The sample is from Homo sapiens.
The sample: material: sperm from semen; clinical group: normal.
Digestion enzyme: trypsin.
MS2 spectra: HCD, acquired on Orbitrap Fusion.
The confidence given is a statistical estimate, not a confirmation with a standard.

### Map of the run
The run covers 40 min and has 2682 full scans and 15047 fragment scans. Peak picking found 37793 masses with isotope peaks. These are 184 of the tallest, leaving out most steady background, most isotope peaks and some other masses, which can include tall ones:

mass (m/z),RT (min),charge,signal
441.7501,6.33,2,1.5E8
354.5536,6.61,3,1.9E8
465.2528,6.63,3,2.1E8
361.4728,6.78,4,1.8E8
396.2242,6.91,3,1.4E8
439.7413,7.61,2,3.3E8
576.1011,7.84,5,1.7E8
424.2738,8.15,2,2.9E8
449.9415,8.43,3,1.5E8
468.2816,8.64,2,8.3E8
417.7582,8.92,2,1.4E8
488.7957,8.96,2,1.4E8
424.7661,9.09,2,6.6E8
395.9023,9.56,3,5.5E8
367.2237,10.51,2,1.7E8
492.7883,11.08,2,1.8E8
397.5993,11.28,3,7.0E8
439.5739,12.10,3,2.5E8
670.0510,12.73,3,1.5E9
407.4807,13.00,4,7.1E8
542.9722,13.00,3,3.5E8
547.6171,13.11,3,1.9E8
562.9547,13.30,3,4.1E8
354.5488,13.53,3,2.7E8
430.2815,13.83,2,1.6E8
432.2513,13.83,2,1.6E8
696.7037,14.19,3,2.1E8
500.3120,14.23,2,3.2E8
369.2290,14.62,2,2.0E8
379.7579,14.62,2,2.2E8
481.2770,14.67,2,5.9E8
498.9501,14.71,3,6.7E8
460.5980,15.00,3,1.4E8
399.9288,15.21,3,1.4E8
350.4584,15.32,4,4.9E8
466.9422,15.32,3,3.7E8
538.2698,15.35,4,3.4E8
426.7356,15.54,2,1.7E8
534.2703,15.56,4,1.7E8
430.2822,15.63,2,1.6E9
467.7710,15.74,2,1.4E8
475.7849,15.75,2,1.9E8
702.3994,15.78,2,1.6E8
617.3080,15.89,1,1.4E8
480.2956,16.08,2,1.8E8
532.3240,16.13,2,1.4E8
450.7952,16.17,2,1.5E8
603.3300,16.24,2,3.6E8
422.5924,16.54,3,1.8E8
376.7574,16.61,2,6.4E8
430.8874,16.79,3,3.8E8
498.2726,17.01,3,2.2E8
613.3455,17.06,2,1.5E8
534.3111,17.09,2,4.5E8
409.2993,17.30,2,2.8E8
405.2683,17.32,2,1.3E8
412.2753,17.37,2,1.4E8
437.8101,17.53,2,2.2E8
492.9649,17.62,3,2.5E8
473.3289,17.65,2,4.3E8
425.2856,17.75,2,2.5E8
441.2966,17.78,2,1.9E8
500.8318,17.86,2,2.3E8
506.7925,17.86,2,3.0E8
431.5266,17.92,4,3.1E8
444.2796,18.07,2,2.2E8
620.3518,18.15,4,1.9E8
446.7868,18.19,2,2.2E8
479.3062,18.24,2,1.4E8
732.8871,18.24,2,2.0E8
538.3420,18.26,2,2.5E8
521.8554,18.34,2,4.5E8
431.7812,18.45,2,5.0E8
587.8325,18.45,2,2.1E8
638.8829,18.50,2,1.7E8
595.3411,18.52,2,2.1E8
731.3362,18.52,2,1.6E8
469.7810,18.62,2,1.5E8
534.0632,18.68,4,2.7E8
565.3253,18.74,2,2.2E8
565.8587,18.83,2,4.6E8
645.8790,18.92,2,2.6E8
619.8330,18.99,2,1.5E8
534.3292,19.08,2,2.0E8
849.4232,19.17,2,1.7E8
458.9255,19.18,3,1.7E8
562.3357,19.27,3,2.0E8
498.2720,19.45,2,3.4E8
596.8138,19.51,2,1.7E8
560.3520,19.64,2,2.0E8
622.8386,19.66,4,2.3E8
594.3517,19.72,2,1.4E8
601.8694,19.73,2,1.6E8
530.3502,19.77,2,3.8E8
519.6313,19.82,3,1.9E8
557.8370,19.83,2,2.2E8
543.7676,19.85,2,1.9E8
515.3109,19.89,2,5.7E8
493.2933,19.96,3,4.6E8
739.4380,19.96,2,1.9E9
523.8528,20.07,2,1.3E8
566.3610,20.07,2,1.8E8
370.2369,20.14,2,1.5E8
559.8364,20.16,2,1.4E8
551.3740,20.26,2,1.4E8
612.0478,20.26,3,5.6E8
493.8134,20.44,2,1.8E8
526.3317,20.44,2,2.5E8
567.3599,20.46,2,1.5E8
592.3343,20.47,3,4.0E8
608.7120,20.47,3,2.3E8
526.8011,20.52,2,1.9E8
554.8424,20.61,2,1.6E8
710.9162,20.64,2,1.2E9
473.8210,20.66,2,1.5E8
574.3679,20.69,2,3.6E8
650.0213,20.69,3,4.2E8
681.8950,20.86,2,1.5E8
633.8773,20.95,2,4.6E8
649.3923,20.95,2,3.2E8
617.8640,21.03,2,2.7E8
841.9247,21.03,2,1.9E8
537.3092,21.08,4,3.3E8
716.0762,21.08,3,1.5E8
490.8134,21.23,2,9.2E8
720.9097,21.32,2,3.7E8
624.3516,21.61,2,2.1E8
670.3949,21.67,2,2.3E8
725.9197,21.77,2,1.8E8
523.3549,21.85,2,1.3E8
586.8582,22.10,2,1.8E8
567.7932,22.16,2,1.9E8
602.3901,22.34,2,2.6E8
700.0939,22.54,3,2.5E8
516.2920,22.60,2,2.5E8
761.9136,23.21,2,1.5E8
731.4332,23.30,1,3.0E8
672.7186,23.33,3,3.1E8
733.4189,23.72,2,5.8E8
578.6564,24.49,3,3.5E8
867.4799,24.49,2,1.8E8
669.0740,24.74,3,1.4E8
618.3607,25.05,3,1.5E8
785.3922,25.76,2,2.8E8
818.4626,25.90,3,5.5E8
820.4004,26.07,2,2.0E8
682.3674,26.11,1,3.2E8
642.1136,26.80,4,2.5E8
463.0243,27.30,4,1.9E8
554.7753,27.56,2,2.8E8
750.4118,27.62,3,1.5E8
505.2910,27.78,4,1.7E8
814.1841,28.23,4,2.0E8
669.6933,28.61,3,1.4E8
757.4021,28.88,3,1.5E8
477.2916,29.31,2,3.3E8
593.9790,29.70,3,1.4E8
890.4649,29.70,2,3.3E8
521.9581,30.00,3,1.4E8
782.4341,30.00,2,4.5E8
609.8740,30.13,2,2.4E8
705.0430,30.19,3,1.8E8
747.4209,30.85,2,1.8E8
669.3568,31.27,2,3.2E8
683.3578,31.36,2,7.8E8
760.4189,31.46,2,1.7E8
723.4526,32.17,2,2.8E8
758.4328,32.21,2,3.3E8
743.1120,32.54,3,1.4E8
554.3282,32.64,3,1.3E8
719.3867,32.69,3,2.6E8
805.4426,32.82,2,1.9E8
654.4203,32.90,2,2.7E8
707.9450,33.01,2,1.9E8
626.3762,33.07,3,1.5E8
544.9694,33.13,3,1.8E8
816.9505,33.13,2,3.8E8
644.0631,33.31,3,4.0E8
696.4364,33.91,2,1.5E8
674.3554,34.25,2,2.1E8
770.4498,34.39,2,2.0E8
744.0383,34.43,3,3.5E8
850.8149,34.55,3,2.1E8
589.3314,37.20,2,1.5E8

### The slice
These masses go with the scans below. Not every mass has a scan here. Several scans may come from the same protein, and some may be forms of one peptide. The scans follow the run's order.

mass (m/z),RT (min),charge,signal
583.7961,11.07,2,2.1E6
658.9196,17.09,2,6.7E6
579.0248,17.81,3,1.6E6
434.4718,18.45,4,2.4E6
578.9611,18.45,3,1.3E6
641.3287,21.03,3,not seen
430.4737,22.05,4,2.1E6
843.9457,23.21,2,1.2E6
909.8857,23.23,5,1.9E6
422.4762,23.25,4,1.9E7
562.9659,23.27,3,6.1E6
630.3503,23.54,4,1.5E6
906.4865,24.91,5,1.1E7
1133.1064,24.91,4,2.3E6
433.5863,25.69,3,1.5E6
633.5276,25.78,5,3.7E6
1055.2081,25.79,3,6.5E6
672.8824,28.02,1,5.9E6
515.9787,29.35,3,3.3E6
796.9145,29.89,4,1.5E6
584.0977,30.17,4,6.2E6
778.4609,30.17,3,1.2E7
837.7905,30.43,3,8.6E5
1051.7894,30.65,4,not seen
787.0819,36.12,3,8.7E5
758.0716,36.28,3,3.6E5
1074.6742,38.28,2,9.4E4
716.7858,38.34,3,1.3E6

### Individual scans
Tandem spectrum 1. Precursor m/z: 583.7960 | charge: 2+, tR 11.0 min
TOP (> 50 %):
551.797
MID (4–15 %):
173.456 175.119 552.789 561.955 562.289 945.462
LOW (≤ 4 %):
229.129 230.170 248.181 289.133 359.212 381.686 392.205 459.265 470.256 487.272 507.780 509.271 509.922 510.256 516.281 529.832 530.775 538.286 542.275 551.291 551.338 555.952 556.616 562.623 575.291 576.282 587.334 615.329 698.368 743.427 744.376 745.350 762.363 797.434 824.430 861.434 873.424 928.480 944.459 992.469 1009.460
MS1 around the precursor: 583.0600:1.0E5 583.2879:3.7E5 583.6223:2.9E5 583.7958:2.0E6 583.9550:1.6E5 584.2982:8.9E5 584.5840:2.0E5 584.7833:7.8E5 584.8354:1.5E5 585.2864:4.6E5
Potential peptides: {"(+229.16)-EQQM(+15.99)VMR": "90%"}
Assignments:
| m/z | ion |
|---|---|
| 175.12 | y1 |
| 230.17 | tag ion |
| 289.13 | y2-NH3 |
| 359.21 | b1 |
| 487.27 | b2 |
| 551.80 | parent-CH4SO++ |
| 587.33 | a3 |
| 615.33 | b3 |
| 698.37 | b4-CH4SO |
| 762.36 | b4 |
| 797.43 | b5-CH4SO |
| 861.43 | b5 |
| 928.48 | b6-CH4SO |
| 992.47 | b6 |

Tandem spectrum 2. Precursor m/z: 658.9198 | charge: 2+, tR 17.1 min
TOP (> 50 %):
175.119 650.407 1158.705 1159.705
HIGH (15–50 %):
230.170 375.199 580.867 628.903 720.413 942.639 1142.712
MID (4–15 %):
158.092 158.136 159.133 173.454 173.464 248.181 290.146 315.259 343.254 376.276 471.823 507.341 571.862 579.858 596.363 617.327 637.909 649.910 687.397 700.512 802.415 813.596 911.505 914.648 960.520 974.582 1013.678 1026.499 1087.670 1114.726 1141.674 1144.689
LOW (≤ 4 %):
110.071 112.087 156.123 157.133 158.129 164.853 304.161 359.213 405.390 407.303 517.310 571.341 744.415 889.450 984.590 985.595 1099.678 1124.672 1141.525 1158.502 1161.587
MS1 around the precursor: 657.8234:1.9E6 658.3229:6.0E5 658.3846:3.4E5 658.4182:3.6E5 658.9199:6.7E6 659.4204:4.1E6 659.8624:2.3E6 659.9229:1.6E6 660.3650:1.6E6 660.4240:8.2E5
Potential peptides: {"(+229.16)-IK(+229.16)LEAER": "65%"}
Assignments:
| m/z | ion |
|---|---|
| 112.09 | imm(R-NH3) |
| 158.09 | y1-NH3 |
| 175.12 | y1 |
| 230.17 | tag ion |
| 304.16 | y2 |
| 315.26 | a1 |
| 343.25 | b1 |
| 375.20 | y3 |
| 471.82 | b4++ |
| 507.34 | b5++ |
| 571.86 | b6++ |
| 617.33 | y5 |
| 649.91 | parent-H2O++ |
| 650.41 | parent-NH3++ |
| 700.51 | b2 |
| 813.60 | b3 |
| 914.65 | a4 |
| 942.64 | b4 |
| 974.58 | y6 |
| 1013.68 | b5 |
| 1114.73 | a6 |
| 1142.71 | b6 |

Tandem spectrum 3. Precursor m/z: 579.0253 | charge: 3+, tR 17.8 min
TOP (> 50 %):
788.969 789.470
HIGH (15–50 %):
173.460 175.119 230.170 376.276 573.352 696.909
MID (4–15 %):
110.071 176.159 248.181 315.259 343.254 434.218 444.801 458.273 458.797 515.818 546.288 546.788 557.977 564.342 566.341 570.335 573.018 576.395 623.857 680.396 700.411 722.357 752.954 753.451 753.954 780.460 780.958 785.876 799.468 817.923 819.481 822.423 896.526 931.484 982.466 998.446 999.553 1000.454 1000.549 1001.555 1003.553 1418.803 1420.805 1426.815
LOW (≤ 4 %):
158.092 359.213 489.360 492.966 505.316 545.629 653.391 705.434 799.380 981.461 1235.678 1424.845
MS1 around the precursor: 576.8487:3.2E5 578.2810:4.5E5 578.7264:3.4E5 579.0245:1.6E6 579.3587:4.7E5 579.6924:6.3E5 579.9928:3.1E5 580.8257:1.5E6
Potential peptides: {"(+229.16)-LSK(+229.16)ENESLK(+229.16)": "99%"}
Assignments:
| m/z | ion |
|---|---|
| 230.17 | tag ion |
| 315.26 | a1 |
| 343.25 | b1 |
| 376.28 | y1 |
| 458.80 | b4++ |
| 489.36 | y2 |
| 515.82 | b5++ |
| 573.02 | parent-H2O+++ |
| 573.35 | parent-NH3+++ |
| 576.40 | y3 |
| 623.86 | b7++ |
| 653.39 | y7++ |
| 680.40 | b8++ |
| 696.91 | y8++ |
| 705.43 | y4 |
| 819.48 | y5 |
| 931.48 | y6-NH3 |

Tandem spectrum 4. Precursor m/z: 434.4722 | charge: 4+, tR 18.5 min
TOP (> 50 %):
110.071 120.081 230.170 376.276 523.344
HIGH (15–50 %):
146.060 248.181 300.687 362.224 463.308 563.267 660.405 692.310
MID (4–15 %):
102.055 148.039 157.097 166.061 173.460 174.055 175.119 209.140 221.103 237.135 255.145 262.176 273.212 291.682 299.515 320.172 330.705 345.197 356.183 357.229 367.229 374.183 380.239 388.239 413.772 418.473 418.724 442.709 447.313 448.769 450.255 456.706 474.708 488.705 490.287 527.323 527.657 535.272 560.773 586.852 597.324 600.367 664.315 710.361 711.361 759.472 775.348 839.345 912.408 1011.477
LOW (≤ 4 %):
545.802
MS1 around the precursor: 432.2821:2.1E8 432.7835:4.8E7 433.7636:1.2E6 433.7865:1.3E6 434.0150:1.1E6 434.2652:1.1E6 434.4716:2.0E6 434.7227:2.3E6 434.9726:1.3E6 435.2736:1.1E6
Potential peptides: {"(+229.16)-DW(+31.99)EM(+15.99)HVHFK(+229.16)": "90%"}
Assignments:
| m/z | ion |
|---|---|
| 102.06 | imm(E) |
| 110.07 | imm(H) |
| 120.08 | imm(F) |
| 209.14 | internal HV-CO |
| 230.17 | tag ion |
| 237.14 | internal HV |
| 262.18 | y2++ |
| 299.52 | y5+++ |
| 330.71 | y3++ |
| 345.20 | b1 |
| 376.28 | y1 |
| 380.24 | y4++ |
| 418.47 | parent-CH4SO++++ |
| 418.72 | parent-CH4SO++++ isotope |
| 448.77 | y5++ |
| 488.71 | b5++ |
| 523.34 | y2 |
| 535.27 | a2 |
| 563.27 | b2 |
| 660.41 | y3 |
| 664.32 | a3 |
| 692.31 | b3 |
| 759.47 | y4 |
| 775.35 | b4-CH4SO |
| 839.35 | b4 |
| 912.41 | b5-CH4SO |
| 1011.48 | b6-CH4SO |

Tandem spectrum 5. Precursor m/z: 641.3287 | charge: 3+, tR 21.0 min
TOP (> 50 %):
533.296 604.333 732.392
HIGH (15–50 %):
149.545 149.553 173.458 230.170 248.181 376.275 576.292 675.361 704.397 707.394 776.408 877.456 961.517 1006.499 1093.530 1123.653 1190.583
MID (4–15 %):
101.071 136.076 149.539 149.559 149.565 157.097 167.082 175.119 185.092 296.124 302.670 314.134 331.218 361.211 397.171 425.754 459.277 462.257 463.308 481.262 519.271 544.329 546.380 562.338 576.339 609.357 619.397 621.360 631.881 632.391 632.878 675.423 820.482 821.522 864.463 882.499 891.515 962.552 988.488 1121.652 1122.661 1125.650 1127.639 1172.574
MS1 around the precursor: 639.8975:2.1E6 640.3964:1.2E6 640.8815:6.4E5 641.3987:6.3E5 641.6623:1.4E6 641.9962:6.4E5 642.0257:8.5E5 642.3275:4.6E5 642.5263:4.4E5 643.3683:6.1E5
Potential peptides: {"(+229.16)-MTAAQPSETTVGNMVR": "99%"}
Assignments:
| m/z | ion |
|---|---|
| 101.07 | imm(Q) |
| 157.10 | internal VG |
| 167.08 | internal PS-H2O |
| 175.12 | y1 |
| 185.09 | internal PS |
| 230.17 | tag ion |
| 296.12 | internal PSE-H2O |
| 314.13 | internal PSE |
| 361.21 | b1 |
| 462.26 | b2 |
| 519.27 | y4 |
| 533.30 | b3 |
| 576.29 | y5 |
| 576.34 | a4 |
| 604.33 | b4 |
| 675.36 | y6 |
| 704.40 | a5 |
| 732.39 | b5 |
| 776.41 | y7 |
| 877.46 | y8 |
| 988.49 | y9-H2O |
| 1006.50 | y9 |
| 1093.53 | y10 |
| 1172.57 | y11-H2O |
| 1190.58 | y11 |

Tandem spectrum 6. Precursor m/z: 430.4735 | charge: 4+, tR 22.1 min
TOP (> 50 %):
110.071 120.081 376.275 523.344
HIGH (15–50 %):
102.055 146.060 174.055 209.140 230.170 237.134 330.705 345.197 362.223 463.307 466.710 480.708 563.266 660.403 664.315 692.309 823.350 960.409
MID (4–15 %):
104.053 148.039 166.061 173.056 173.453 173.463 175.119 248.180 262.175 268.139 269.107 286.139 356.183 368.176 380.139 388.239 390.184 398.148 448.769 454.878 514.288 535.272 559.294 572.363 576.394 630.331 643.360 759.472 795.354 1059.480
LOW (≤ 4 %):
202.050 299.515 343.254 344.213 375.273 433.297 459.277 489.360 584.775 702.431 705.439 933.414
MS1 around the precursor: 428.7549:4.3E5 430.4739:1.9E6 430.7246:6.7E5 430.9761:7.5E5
Relative to scan 4, this peptide measures about 15.99 Da lighter. Recurring here: scan 4's y1, y2, y2++, y3, y3++, y4, y5++ and y5+++. Moved by the same mass, divided by the ion's charge: that scan's b4 to 823.35, b5++ to 480.71.
Potential peptides: {"(+229.16)-DW(+31.99)EMHVHFK(+229.16)": "90%"}
Assignments:
| m/z | ion |
|---|---|
| 102.06 | imm(E) |
| 104.05 | imm(M) |
| 110.07 | imm(H) |
| 120.08 | imm(F) |
| 209.14 | internal HV-CO |
| 230.17 | tag ion |
| 237.13 | internal HV |
| 262.18 | y2++ |
| 269.11 | internal MH |
| 299.52 | y5+++ |
| 330.71 | y3++ |
| 345.20 | b1 |
| 368.18 | internal MHV |
| 376.28 | y1 |
| 380.14 | internal EMH-H2O |
| 398.15 | internal EMH |
| 448.77 | y5++ |
| 480.71 | b5++ |
| 514.29 | y6++ |
| 523.34 | y2 |
| 535.27 | a2 |
| 563.27 | b2 |
| 660.40 | y3 |
| 664.32 | a3 |
| 692.31 | b3 |
| 759.47 | y4 |
| 795.35 | a4 |
| 823.35 | b4 |
| 960.41 | b5 |
| 1059.48 | b6 |

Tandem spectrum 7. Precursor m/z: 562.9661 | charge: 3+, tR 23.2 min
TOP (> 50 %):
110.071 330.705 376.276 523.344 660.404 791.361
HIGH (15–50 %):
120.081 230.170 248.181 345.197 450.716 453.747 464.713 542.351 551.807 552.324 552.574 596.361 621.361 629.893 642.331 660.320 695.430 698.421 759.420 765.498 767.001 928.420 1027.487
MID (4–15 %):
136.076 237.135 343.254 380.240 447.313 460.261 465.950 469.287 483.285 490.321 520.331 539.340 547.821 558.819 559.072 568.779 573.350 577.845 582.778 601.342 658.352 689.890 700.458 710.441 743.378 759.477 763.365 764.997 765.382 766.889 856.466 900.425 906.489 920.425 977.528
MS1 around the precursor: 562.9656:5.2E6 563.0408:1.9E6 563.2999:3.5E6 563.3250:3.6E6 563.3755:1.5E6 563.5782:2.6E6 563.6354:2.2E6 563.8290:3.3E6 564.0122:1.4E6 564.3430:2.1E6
Against scan 6, the neutral mass is about 31.99 Da lighter. The peaks in common include scan 6's b1, y1, y2, y3, y3++ and y4. Shifted by that mass, divided by the ion's charge: that scan's b3 to 660.32, b4 to 791.36, b5 to 928.42, b5++ to 464.71, b6 to 1027.49.
Potential peptides: {"(+229.16)-DWEMHVHFK(+229.16)": "99%"}
Assignments:
| m/z | ion |
|---|---|
| 110.07 | imm(H) |
| 120.08 | imm(F) |
| 230.17 | tag ion |
| 237.14 | internal HV |
| 330.71 | y3++ |
| 345.20 | b1 |
| 376.28 | y1 |
| 380.24 | y4++ |
| 464.71 | b5++ |
| 523.34 | y2 |
| 582.78 | b7++ |
| 660.32 | b3 |
| 660.40 | y3 |
| 759.48 | y4 |
| 763.37 | a4 |
| 791.36 | b4 |
| 900.43 | a5 |
| 928.42 | b5 |
| 1027.49 | b6 |

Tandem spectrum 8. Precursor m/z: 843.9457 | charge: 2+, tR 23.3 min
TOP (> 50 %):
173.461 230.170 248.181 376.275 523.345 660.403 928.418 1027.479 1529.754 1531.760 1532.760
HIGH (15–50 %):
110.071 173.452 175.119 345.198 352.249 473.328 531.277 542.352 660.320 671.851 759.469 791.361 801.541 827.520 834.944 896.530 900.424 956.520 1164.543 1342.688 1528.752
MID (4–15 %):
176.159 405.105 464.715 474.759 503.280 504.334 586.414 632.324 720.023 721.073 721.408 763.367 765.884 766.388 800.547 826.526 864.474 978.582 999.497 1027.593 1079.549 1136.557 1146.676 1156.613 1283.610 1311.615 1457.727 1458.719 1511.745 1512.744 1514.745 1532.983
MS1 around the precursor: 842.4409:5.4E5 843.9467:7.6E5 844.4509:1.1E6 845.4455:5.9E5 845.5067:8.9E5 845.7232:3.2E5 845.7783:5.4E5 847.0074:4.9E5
Same neutral mass as scan 7, at another charge and at about the same time. The peaks in common include that scan's b4, b5, b5++, b6, y1, y2, y3 and y4.
Potential peptides: {"(+229.16)-DWEMHVHFK(+229.16)": "99%"}
Assignments:
| m/z | ion |
|---|---|
| 110.07 | imm(H) |
| 230.17 | tag ion |
| 345.20 | b1 |
| 376.28 | y1 |
| 464.72 | b5++ |
| 503.28 | a2 |
| 523.35 | y2 |
| 531.28 | b2 |
| 632.32 | a3 |
| 660.32 | b3 |
| 660.40 | y3 |
| 671.85 | y8++ |
| 759.47 | y4 |
| 763.37 | a4 |
| 791.36 | b4 |
| 834.94 | parent-H2O++ |
| 896.53 | y5 |
| 900.42 | a5 |
| 928.42 | b5 |
| 999.50 | a6 |
| 1027.48 | b6 |
| 1136.56 | a7 |
| 1156.61 | y7 |
| 1164.54 | b7 |
| 1311.62 | b8 |
| 1342.69 | y8 |

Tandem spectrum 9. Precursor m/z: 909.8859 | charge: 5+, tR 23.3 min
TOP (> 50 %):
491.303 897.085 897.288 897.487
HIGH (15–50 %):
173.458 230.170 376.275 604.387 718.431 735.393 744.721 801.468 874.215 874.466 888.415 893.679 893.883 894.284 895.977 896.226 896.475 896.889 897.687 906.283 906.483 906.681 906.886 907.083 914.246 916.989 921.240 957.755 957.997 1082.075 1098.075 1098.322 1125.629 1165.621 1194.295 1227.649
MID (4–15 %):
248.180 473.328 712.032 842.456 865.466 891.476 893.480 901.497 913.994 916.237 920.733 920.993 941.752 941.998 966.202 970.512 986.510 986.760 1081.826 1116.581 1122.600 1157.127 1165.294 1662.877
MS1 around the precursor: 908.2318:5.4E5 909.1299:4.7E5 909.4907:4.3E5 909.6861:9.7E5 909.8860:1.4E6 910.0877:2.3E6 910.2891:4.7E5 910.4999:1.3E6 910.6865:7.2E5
Potential peptides: {"(+229.16)-AC(+57.02)ALSIEESC(+57.02)RPGDK(+229.16)VPPIK(+229.16)PNAGEESVM(+15.99)NLDK(+229.16) via the M+1 peak": "90%"}
Assignments:
| m/z | ion |
|---|---|
| 230.17 | tag ion |
| 376.28 | y1 |
| 491.30 | y2 |
| 604.39 | y3 |
| 718.43 | y4 |
| 744.72 | b16+++ |
| 801.47 | y5-CH4SO |
| 865.47 | y5 |
| 888.42 | b14++ |
| 896.89 | parent-CH4SO^5 |
| 897.09 | parent-CH4SO^5 isotope |
| 897.29 | parent-CH4SO^5 2nd isotope |
| 897.49 | parent-CH4SO^5 3rd isotope |
| 906.28 | parent-NH3^5 |
| 906.48 | parent-NH3^5 isotope |
| 906.68 | parent-NH3^5 2nd isotope |
| 906.89 | parent-NH3^5 3rd isotope |
| 966.20 | b20+++ |
| 1116.58 | b16++ |
| 1157.13 | y17++ |
| 1165.29 | b26+++ |
| 1165.62 | b26+++ isotope |
| 1194.30 | b27+++ |

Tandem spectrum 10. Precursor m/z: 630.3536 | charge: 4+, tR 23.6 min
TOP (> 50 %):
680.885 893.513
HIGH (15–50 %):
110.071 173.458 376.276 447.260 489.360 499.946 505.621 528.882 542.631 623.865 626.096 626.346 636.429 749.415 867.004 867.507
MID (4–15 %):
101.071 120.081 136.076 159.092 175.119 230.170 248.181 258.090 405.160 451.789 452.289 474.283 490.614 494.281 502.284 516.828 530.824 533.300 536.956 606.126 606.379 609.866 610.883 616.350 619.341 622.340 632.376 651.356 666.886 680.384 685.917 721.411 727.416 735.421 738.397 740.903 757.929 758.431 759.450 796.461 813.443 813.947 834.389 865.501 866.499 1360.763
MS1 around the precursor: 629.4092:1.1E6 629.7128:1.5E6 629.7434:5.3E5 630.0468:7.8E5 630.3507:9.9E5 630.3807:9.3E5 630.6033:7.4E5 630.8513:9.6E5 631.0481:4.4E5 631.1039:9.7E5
Potential peptides: {"(+229.16)-SK(+229.16)EGSIWNHQPC(+57.02)FLK(+229.16)": "99%"}
Assignments:
| m/z | ion |
|---|---|
| 101.07 | imm(Q) |
| 110.07 | imm(H) |
| 120.08 | imm(F) |
| 159.09 | imm(W) |
| 230.17 | tag ion |
| 258.09 | internal PC(+57.02) |
| 376.28 | y1 |
| 405.16 | internal PC(+57.02)F |
| 447.26 | y5++ |
| 474.28 | b5++ |
| 489.36 | y2 |
| 499.95 | b9+++ |
| 530.82 | b6++ |
| 542.63 | b10+++ |
| 623.87 | b7++ |
| 626.10 | parent-NH3++++ |
| 626.35 | parent-NH3++++ isotope |
| 636.43 | y3 |
| 680.89 | b8++ |
| 740.90 | b9-NH3++ |
| 749.42 | b9++ |
| 796.46 | y4 |
| 813.44 | b10++ |
| 813.95 | b10++ isotope |
| 893.51 | y5 |
| 1360.76 | b8 |

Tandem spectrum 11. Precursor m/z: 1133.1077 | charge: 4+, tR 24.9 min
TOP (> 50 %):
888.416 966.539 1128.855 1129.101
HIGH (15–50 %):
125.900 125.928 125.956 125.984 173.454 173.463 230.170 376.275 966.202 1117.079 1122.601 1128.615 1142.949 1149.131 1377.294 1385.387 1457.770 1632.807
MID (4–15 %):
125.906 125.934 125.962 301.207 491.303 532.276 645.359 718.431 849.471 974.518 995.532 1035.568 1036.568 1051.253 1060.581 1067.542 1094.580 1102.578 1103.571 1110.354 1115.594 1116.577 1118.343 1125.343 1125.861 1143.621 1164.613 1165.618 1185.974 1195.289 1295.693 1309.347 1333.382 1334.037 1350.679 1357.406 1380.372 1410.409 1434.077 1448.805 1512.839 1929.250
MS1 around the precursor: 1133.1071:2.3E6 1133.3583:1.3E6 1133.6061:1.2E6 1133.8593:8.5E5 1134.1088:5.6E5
Potential peptides: {"(+229.16)-AC(+57.02)ALSIEESC(+57.02)RPGDK(+229.16)VPPIK(+229.16)PNAGEESVMNLDK(+229.16) via the M+1 peak": "99%"}
Assignments:
| m/z | ion |
|---|---|
| 230.17 | tag ion |
| 301.21 | b1 |
| 376.28 | y1 |
| 491.30 | y2 |
| 532.28 | b3 |
| 645.36 | b4 |
| 718.43 | y4 |
| 849.47 | y5 |
| 888.42 | b14++ |
| 966.20 | b20+++ |
| 966.54 | b20+++ isotope |
| 974.52 | b7 |
| 995.53 | y14++ |
| 1035.57 | y7 |
| 1036.57 | b22+++ |
| 1116.58 | b16++ |
| 1117.08 | b16++ isotope |
| 1149.13 | y17++ |
| 1164.61 | y8 |
| 1165.62 | y8 isotope |
| 1350.68 | y10 |
| 1377.29 | y19++ |
| 1448.81 | b20++ |
| 1632.81 | y13 |

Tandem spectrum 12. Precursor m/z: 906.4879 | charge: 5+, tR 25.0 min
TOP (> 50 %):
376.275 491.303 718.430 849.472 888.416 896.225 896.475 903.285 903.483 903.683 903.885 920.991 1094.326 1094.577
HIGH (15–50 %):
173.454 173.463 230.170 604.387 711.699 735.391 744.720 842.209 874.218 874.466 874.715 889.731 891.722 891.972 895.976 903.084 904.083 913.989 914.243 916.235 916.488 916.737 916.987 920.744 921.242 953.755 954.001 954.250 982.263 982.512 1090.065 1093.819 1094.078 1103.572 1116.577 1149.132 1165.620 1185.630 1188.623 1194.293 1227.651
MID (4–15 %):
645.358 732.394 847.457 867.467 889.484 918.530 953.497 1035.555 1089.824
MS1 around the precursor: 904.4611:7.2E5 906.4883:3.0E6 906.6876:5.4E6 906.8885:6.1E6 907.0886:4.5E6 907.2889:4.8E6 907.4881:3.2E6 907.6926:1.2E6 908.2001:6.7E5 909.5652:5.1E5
Potential peptides: {"(+229.16)-AC(+57.02)ALSIEESC(+57.02)RPGDK(+229.16)VPPIK(+229.16)PNAGEESVMNLDK(+229.16)": "90%"}
Assignments:
| m/z | ion |
|---|---|
| 230.17 | tag ion |
| 376.28 | y1 |
| 491.30 | y2 |
| 604.39 | y3 |
| 645.36 | b4 |
| 711.70 | b15+++ |
| 718.43 | y4 |
| 732.39 | b5 |
| 744.72 | b16+++ |
| 849.47 | y5 |
| 888.42 | b14++ |
| 903.08 | parent-NH3^5 |
| 903.29 | parent-NH3^5 isotope |
| 903.48 | parent-NH3^5 2nd isotope |
| 903.68 | parent-NH3^5 3rd isotope |
| 918.53 | y19+++ |
| 1103.57 | b8 |
| 1116.58 | b16++ |
| 1149.13 | y17++ |
| 1185.63 | y26+++ |
| 1194.29 | b27+++ |

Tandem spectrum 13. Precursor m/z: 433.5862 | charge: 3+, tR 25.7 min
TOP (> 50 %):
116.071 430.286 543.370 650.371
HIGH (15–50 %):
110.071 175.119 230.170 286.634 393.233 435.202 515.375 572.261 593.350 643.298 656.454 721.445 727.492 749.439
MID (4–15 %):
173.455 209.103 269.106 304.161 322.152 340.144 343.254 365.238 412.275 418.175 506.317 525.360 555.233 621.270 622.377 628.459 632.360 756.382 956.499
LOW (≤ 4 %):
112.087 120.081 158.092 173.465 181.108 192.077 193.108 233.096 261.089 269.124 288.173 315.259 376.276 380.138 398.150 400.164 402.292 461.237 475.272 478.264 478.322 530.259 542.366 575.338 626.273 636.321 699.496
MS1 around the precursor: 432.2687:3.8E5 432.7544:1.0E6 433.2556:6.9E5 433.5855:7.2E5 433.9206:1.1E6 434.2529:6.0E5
Potential peptides: {"(+229.16)-LSLLAHMER": "99%"}
Assignments:
| m/z | ion |
|---|---|
| 110.07 | imm(H) |
| 112.09 | imm(R-NH3) |
| 158.09 | y1-NH3 |
| 175.12 | y1 |
| 181.11 | internal AH-CO |
| 209.10 | internal AH |
| 230.17 | tag ion |
| 233.10 | internal ME-CO |
| 261.09 | internal ME |
| 269.11 | internal HM |
| 286.63 | y4++ |
| 304.16 | y2 |
| 315.26 | a1 |
| 322.15 | y5++ |
| 340.14 | internal AHM |
| 343.25 | b1 |
| 380.14 | internal HME-H2O |
| 398.15 | internal HME |
| 402.29 | a2 |
| 412.28 | b2-H2O |
| 418.18 | y3-NH3 |
| 430.29 | b2 |
| 435.20 | y3 |
| 515.38 | a3 |
| 525.36 | b3-H2O |
| 543.37 | b3 |
| 555.23 | y4-NH3 |
| 572.26 | y4 |
| 626.27 | y5-NH3 |
| 628.46 | a4 |
| 643.30 | y5 |
| 656.45 | b4 |
| 699.50 | a5 |
| 727.49 | b5 |
| 756.38 | y6 |
| 956.50 | y8 |

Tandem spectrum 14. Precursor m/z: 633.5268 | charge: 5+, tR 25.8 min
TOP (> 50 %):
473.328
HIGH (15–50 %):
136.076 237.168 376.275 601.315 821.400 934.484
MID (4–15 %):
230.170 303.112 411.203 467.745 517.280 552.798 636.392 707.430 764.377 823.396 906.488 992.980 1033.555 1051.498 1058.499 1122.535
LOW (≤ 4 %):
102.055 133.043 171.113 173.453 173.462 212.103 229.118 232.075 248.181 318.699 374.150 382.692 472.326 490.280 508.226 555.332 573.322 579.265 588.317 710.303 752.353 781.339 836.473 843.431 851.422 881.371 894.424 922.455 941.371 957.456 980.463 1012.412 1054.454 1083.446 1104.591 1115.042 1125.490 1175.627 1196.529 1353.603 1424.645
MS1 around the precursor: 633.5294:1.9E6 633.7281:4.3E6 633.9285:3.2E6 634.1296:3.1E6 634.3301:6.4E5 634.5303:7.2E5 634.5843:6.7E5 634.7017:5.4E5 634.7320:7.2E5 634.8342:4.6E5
Potential peptides: {"(+229.16)-EGGQYGLVAAC(+57.02)AAGGQGHAMIVEAYPK(+229.16)": "99%"}
Assignments:
| m/z | ion |
|---|---|
| 102.06 | imm(E) |
| 133.04 | imm(C(cam)) |
| 136.08 | imm(Y) |
| 171.11 | internal GL |
| 229.12 | internal VE |
| 230.17 | tag ion |
| 232.08 | internal AC(+57.02) |
| 237.17 | y2++ |
| 303.11 | internal AAC(+57.02) |
| 318.70 | y3++ |
| 374.15 | internal AAC(+57.02)A |
| 376.28 | y1 |
| 473.33 | y2 |
| 573.32 | a4 |
| 601.32 | b4 |
| 636.39 | y3 |
| 707.43 | y4 |
| 764.38 | b5 |
| 821.40 | b6 |
| 836.47 | y5 |
| 906.49 | a7 |
| 934.48 | b7 |
| 957.46 | b18++ |
| 992.98 | b19++ |
| 1033.56 | b8 |
| 1058.50 | b20++ |
| 1104.59 | b9 |
| 1115.04 | b21++ |
| 1175.63 | b10 |

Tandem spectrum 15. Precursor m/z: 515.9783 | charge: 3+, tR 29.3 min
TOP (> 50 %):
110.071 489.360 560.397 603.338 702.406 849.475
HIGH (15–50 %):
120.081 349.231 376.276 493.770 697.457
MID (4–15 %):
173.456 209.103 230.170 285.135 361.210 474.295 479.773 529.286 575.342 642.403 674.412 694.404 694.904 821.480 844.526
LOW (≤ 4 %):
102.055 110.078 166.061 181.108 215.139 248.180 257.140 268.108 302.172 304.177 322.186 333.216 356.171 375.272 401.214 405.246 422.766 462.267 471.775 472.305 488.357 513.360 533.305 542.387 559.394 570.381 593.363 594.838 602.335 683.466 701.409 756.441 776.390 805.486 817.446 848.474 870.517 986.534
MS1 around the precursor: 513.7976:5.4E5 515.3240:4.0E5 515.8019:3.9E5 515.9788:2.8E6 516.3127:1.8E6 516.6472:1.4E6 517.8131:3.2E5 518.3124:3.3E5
Potential peptides: {"(+229.16)-MLEVFHAIK(+229.16)": "99%"}
Assignments:
| m/z | ion |
|---|---|
| 102.06 | imm(E) |
| 110.07 | imm(H) |
| 120.08 | imm(F) |
| 181.11 | internal HA-CO |
| 209.10 | internal HA |
| 230.17 | tag ion |
| 257.14 | internal FH-CO |
| 285.14 | internal FH |
| 322.19 | internal HAI |
| 333.22 | a1 |
| 349.23 | y4++ |
| 356.17 | internal FHA |
| 361.21 | b1 |
| 376.28 | y1 |
| 422.77 | y5++ |
| 472.31 | y6++ |
| 474.30 | b2 |
| 489.36 | y2 |
| 493.77 | b6++ |
| 529.29 | b7++ |
| 542.39 | y3-H2O |
| 560.40 | y3 |
| 575.34 | a3 |
| 593.36 | y8++ |
| 603.34 | b3 |
| 674.41 | a4 |
| 697.46 | y4 |
| 702.41 | b4 |
| 821.48 | a5 |
| 844.53 | y5 |
| 849.48 | b5 |
| 986.53 | b6 |

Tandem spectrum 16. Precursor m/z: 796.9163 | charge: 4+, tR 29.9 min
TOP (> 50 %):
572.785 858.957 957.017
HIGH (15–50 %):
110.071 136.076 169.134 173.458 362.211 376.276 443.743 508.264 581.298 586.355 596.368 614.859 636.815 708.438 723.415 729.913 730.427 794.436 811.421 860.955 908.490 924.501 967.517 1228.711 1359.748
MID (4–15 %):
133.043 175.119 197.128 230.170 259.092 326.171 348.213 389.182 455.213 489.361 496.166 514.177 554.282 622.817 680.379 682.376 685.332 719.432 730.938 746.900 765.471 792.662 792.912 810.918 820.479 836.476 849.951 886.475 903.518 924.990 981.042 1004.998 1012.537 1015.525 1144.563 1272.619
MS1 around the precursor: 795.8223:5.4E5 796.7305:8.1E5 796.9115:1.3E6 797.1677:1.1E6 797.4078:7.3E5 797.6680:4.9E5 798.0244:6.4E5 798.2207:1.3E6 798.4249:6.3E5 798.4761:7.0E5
Potential peptides: {"(+229.16)-VWAHYEEQPVEEVMPVLEEK(+229.16)ER": "99%"}
Assignments:
| m/z | ion |
|---|---|
| 110.07 | imm(H) |
| 136.08 | imm(Y) |
| 169.13 | internal PV-CO |
| 175.12 | y1 |
| 197.13 | internal PV |
| 230.17 | tag ion |
| 259.09 | internal EE |
| 326.17 | internal PVE |
| 362.21 | b4++ |
| 443.74 | b5++ |
| 455.21 | internal PVEE |
| 508.26 | b6++ |
| 554.28 | internal PVEEV |
| 572.79 | b7++ |
| 586.36 | b3 |
| 614.86 | y8++ |
| 636.82 | b8++ |
| 680.38 | y9++ |
| 723.42 | b4 |
| 729.91 | y10++ |
| 792.66 | parent-NH3++++ |
| 792.91 | parent-NH3++++ isotope |
| 794.44 | y11++ |
| 849.95 | y12-H2O++ |
| 858.96 | y12++ |
| 886.48 | b5 |
| 908.49 | y13++ |
| 957.02 | y14++ |
| 1012.54 | y15-NH3++ |
| 1015.53 | b6 |
| 1144.56 | b7 |
| 1228.71 | y8 |
| 1272.62 | b8 |
| 1359.75 | y9 |

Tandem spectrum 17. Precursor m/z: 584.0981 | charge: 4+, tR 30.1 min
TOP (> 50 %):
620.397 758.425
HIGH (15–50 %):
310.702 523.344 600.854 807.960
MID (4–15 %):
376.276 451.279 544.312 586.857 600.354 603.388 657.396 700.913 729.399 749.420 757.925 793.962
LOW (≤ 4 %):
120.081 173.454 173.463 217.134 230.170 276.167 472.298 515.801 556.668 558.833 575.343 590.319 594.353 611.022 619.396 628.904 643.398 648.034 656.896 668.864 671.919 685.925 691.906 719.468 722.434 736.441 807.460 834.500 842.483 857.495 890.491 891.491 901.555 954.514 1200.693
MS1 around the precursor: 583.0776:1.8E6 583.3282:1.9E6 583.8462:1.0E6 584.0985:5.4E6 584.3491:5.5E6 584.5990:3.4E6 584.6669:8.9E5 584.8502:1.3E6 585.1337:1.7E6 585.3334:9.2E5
Potential peptides: {"(+229.16)-K(+229.16)AQDEGLLSDVVPFK(+229.16)": "99%"}
Assignments:
| m/z | ion |
|---|---|
| 120.08 | imm(F) |
| 230.17 | tag ion |
| 310.70 | y3++ |
| 376.28 | y1 |
| 451.28 | b4++ |
| 515.80 | b5++ |
| 523.34 | y2 |
| 544.31 | b6++ |
| 558.83 | y8-NH3++ |
| 600.85 | b7++ |
| 620.40 | y3 |
| 657.40 | b8++ |
| 691.91 | b9-H2O++ |
| 700.91 | b9++ |
| 719.47 | y4 |
| 749.42 | b10-H2O++ |
| 758.43 | b10++ |
| 807.96 | b11++ |
| 857.50 | b12++ |
| 901.56 | b4 |
| 1200.69 | b7 |

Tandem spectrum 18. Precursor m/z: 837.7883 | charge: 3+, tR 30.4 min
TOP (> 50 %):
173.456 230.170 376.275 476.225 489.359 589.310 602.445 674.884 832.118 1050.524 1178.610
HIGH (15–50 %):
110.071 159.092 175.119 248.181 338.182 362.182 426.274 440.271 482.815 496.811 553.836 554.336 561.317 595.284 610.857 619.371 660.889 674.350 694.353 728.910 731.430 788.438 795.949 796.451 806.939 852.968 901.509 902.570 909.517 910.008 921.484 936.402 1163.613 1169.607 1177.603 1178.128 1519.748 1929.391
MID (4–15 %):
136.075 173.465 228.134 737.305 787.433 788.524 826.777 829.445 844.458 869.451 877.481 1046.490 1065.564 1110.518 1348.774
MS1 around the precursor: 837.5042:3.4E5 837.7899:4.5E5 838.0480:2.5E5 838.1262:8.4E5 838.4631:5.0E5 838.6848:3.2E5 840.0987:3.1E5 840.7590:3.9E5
Potential peptides: {"(+229.16)-EK(+229.16)YINNQLENLVQEYR": "99%"}
Assignments:
| m/z | ion |
|---|---|
| 136.08 | imm(Y) |
| 175.12 | y1 |
| 230.17 | tag ion |
| 338.18 | y2 |
| 440.27 | b3++ |
| 496.81 | b4++ |
| 553.84 | b5++ |
| 554.34 | b5++ isotope |
| 595.28 | y4 |
| 610.86 | b6++ |
| 674.88 | b7++ |
| 694.35 | y5 |
| 731.43 | b8++ |
| 787.43 | b9-NH3++ |
| 795.95 | b9++ |
| 796.45 | b9++ isotope |
| 832.12 | parent-NH3+++ |
| 844.46 | b10-NH3++ |
| 852.97 | b10++ |
| 909.52 | b11++ |
| 921.48 | y7 |
| 1050.52 | y8 |
| 1163.61 | y9 |
| 1348.77 | b7 |
| 1519.75 | y12 |

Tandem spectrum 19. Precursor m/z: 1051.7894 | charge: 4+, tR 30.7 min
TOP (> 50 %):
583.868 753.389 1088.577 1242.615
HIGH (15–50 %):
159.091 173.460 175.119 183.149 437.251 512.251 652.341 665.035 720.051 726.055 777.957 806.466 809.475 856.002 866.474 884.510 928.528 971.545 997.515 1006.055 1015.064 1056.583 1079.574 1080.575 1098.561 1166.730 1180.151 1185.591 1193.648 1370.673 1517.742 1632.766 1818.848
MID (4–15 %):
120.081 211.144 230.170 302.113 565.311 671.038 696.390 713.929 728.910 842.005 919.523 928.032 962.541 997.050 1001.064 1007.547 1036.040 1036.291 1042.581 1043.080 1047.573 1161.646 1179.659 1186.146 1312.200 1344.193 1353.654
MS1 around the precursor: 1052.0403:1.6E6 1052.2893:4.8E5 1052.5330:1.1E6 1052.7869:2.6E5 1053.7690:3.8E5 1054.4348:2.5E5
Potential peptides: {"(+229.16)-EHSLIK(+229.16)PYQGVGSSSM(+15.99)PLWDFQGSTMLTSQYVR": "98%"}
Assignments:
| m/z | ion |
|---|---|
| 120.08 | imm(F) |
| 159.09 | imm(W) |
| 175.12 | y1 |
| 183.15 | internal PL-CO |
| 211.14 | internal PL |
| 230.17 | tag ion |
| 302.11 | internal WD |
| 437.25 | y3 |
| 512.25 | internal PLWD |
| 565.31 | y4 |
| 583.87 | b6++ |
| 652.34 | y5 |
| 696.39 | b4 |
| 713.93 | b8++ |
| 726.06 | b16+++ |
| 753.39 | y6 |
| 777.96 | b9++ |
| 806.47 | b10++ |
| 809.48 | b5 |
| 856.00 | b11++ |
| 866.47 | y7 |
| 884.51 | b12++ |
| 919.52 | b13-NH3++ |
| 928.03 | b13++ |
| 928.53 | b13++ isotope |
| 962.54 | b14-H2O++ |
| 971.55 | b14++ |
| 997.52 | y8 |
| 1006.06 | b15-H2O++ |
| 1015.06 | b15++ |
| 1079.57 | b16-H2O++ |
| 1088.58 | b16++ |
| 1098.56 | y9 |
| 1166.73 | b6 |
| 1185.59 | y10 |
| 1193.65 | b18++ |
| 1242.62 | y11 |
| 1344.19 | b20++ |
| 1353.65 | y12-NH3 |
| 1370.67 | y12 |
| 1517.74 | y13 |
| 1632.77 | y14 |
| 1818.85 | y15 |

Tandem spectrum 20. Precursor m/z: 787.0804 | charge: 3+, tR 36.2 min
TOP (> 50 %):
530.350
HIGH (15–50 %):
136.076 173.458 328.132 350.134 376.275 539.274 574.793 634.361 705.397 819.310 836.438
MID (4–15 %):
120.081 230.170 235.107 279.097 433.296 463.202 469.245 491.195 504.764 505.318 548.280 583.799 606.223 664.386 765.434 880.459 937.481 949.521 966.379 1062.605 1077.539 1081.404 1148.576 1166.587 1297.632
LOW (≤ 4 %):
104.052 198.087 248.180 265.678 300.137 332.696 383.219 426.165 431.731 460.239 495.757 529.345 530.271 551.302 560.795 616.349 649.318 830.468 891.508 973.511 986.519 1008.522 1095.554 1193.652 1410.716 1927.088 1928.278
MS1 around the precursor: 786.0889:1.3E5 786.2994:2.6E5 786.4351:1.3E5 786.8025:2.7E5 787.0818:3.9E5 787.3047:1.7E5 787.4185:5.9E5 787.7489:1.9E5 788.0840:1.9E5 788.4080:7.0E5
Potential peptides: {"(+229.16)-SSFLTDGASAMLIMAEEK(+229.16)": "99%"}
Assignments:
| m/z | ion |
|---|---|
| 104.05 | imm(M) |
| 120.08 | imm(F) |
| 230.17 | tag ion |
| 376.28 | y1 |
| 505.32 | y2 |
| 551.30 | b3 |
| 616.35 | y3-H2O |
| 634.36 | y3 |
| 664.39 | b4 |
| 705.40 | y4 |
| 765.43 | b5 |
| 836.44 | y5 |
| 880.46 | b6 |
| 937.48 | b7 |
| 949.52 | y6 |
| 1008.52 | b8 |
| 1062.61 | y7 |
| 1077.54 | b9-H2O |
| 1095.55 | b9 |
| 1148.58 | b10-H2O |
| 1166.59 | b10 |
| 1193.65 | y8 |
| 1297.63 | b11 |
| 1410.72 | b12 |

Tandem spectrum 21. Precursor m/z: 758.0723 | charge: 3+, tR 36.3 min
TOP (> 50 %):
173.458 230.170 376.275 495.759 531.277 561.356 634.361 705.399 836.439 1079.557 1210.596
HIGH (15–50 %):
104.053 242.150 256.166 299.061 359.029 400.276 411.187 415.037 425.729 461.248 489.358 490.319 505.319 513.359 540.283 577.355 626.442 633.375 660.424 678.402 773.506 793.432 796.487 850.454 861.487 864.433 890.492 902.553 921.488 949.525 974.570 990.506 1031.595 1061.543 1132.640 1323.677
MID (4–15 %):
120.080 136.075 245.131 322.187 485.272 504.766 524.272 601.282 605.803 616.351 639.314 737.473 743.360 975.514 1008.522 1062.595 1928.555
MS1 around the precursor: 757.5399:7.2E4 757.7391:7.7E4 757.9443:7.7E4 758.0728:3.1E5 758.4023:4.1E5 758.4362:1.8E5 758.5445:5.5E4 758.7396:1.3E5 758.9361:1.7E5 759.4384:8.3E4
Relative to scan 20, the neutral mass is about 87.02 Da lighter. Recurring here: that scan's y1, y2, y3, y4, y5 and y6. Moved by the same mass: that scan's b4 to 577.36 (b3 here), b5 to 678.40 (b4 here), b6 to 793.43 (b5 here), b7 to 850.45 (b6 here), b8 to 921.49 (b7 here).
Potential peptides: {"(+229.16)-SFLTDGASAMLIMAEEK(+229.16)": "99%"}
Assignments:
| m/z | ion |
|---|---|
| 104.05 | imm(M) |
| 120.08 | imm(F) |
| 230.17 | tag ion |
| 245.13 | internal ML |
| 376.28 | y1 |
| 505.32 | y2 |
| 577.36 | b3 |
| 616.35 | y3-H2O |
| 634.36 | y3 |
| 678.40 | b4 |
| 705.40 | y4 |
| 793.43 | b5 |
| 836.44 | y5 |
| 850.45 | b6 |
| 921.49 | b7 |
| 949.53 | y6 |
| 990.51 | b8-H2O |
| 1008.52 | b8 |
| 1061.54 | b9-H2O |
| 1079.56 | b9 |
| 1210.60 | b10 |
| 1323.68 | b11 |

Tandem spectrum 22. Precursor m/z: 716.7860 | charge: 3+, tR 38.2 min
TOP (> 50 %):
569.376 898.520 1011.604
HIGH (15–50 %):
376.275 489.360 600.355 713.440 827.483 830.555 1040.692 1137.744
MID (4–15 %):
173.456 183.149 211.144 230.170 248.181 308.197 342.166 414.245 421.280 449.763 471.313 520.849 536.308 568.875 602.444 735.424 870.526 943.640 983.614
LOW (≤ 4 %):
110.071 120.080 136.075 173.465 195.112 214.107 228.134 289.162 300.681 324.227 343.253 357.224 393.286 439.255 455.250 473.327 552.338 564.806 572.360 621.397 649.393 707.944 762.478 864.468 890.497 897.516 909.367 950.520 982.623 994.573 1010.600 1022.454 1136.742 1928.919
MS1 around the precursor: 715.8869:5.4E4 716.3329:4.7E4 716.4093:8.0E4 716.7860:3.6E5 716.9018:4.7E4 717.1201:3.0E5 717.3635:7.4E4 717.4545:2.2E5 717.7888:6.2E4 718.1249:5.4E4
Potential peptides: {"(+229.16)-LQELNAIPPILDLLK(+229.16)": "99%"}
Assignments:
| m/z | ion |
|---|---|
| 183.15 | internal IP-CO |
| 195.11 | internal PP |
| 211.14 | internal IP |
| 228.13 | internal LN |
| 230.17 | tag ion |
| 308.20 | internal IPP |
| 324.23 | internal PIL |
| 343.25 | b1 |
| 376.28 | y1 |
| 421.28 | internal IPPI |
| 439.26 | internal PILD |
| 471.31 | b2 |
| 489.36 | y2 |
| 520.85 | y7++ |
| 536.31 | internal PPILD |
| 552.34 | internal PILDL |
| 569.38 | y8++ |
| 572.36 | a3 |
| 600.36 | b3 |
| 602.44 | y3 |
| 649.39 | internal PPILDL |
| 713.44 | b4 |
| 827.48 | b5 |
| 830.56 | y5 |
| 870.53 | a6 |
| 898.52 | b6 |
| 943.64 | y6 |
| 983.61 | a7 |
| 994.57 | b7-NH3 |
| 1011.60 | b7 |
| 1040.69 | y7 |
| 1137.74 | y8 |

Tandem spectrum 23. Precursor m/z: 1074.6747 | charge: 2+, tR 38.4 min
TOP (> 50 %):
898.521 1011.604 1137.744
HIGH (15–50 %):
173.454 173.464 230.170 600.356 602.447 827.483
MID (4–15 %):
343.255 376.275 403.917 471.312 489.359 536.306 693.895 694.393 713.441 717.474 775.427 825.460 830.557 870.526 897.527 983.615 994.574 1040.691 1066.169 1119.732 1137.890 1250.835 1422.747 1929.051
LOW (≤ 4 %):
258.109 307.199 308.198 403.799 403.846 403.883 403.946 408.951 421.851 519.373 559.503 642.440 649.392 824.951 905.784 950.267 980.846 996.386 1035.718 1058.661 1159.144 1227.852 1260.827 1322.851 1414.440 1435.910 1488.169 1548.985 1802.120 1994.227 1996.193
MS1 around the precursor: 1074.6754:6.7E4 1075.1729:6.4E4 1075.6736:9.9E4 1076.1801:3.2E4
Same neutral mass as scan 22, in a different charge state and at about the same time. Recurring here: scan 22's b6, b7, y1, y2, y3, y5, y7 and y8.
Potential peptides: {"(+229.16)-LQELNAIPPILDLLK(+229.16)": "99%"}
Assignments:
| m/z | ion |
|---|---|
| 230.17 | tag ion |
| 258.11 | internal QE |
| 308.20 | internal IPP |
| 343.26 | b1 |
| 376.28 | y1 |
| 471.31 | b2 |
| 489.36 | y2 |
| 536.31 | internal PPILD |
| 600.36 | b3 |
| 602.45 | y3 |
| 649.39 | internal PPILDL |
| 713.44 | b4 |
| 717.47 | y4 |
| 827.48 | b5 |
| 830.56 | y5 |
| 870.53 | a6 |
| 898.52 | b6 |
| 983.62 | a7 |
| 994.57 | b7-NH3 |
| 1011.60 | b7 |
| 1040.69 | y7 |
| 1066.17 | parent-NH3++ |
| 1119.73 | y8-H2O |
| 1137.74 | y8 |
| 1250.84 | y9 |
| 1435.91 | y11 |
| 1548.99 | y12 |

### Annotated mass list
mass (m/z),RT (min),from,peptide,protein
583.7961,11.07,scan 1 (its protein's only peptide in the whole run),(+229.16)-EQQM(+15.99)VMR,SEC61A1 (or a close relative) (rests on one peptide)
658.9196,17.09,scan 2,(+229.16)-IK(+229.16)LEAER (uncertain),-
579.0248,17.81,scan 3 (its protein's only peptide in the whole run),(+229.16)-LSK(+229.16)ENESLK(+229.16),CLIP1 (rests on one peptide)
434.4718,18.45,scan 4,(+229.16)-DW(+31.99)EM(+15.99)HVHFK(+229.16),LMAN2
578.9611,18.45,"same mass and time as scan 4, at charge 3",(+229.16)-DW(+31.99)EM(+15.99)HVHFK(+229.16),LMAN2
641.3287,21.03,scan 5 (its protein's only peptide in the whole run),(+229.16)-MTAAQPSETTVGNMVR,EIF2B2 (rests on one peptide)
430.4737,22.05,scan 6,(+229.16)-DW(+31.99)EMHVHFK(+229.16),LMAN2
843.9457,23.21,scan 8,(+229.16)-DWEMHVHFK(+229.16),LMAN2
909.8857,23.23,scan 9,(+229.16)-AC(+57.02)ALSIEESC(+57.02)RPGDK(+229.16)VPPIK(+229.16)PNAGEESVM(+15.99)NLDK(+229.16) via the M+1 peak,SDHA
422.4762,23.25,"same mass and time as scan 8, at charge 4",(+229.16)-DWEMHVHFK(+229.16),LMAN2
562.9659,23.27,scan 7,(+229.16)-DWEMHVHFK(+229.16),LMAN2
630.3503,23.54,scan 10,(+229.16)-SK(+229.16)EGSIWNHQPC(+57.02)FLK(+229.16),LMAN2
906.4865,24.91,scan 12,(+229.16)-AC(+57.02)ALSIEESC(+57.02)RPGDK(+229.16)VPPIK(+229.16)PNAGEESVMNLDK(+229.16),SDHA
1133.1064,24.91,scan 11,(+229.16)-AC(+57.02)ALSIEESC(+57.02)RPGDK(+229.16)VPPIK(+229.16)PNAGEESVMNLDK(+229.16) via the M+1 peak,SDHA
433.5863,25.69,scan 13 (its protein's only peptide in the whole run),(+229.16)-LSLLAHMER,SPATA45 (rests on one peptide)
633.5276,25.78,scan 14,(+229.16)-EGGQYGLVAAC(+57.02)AAGGQGHAMIVEAYPK(+229.16),HADHB
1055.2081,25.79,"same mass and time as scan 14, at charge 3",(+229.16)-EGGQYGLVAAC(+57.02)AAGGQGHAMIVEAYPK(+229.16),HADHB
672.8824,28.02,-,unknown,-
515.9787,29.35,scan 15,(+229.16)-MLEVFHAIK(+229.16),COPB1
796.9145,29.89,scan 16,(+229.16)-VWAHYEEQPVEEVMPVLEEK(+229.16)ER,SND1
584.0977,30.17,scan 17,(+229.16)-K(+229.16)AQDEGLLSDVVPFK(+229.16),HADHB
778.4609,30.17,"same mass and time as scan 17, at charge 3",(+229.16)-K(+229.16)AQDEGLLSDVVPFK(+229.16),HADHB
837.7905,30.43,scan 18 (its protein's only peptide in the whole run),(+229.16)-EK(+229.16)YINNQLENLVQEYR,IFT57 (rests on one peptide)
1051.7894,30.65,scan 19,(+229.16)-EHSLIK(+229.16)PYQGVGSSSM(+15.99)PLWDFQGSTMLTSQYVR,LMAN2
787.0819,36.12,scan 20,(+229.16)-SSFLTDGASAMLIMAEEK(+229.16),HADHB
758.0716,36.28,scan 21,(+229.16)-SFLTDGASAMLIMAEEK(+229.16),HADHB
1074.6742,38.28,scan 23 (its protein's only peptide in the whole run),(+229.16)-LQELNAIPPILDLLK(+229.16),ARMC3 (rests on one peptide)
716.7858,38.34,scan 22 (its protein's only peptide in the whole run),(+229.16)-LQELNAIPPILDLLK(+229.16),ARMC3 (rests on one peptide)

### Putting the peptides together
- Scans 4, 6, 7, 8, 10 and 19: 3 peptides of Vesicular integral-membrane protein VIP36 (LMAN2, Q12907). These scans cover residues 57-89 and 96-119 of its 356 residues.
- Scans 14, 17, 20 and 21: 4 peptides of Trifunctional enzyme subunit beta, mitochondrial (HADHB, P55084). These scans cover residues 254-268, 308-325 and 448-474 of its 474 residues.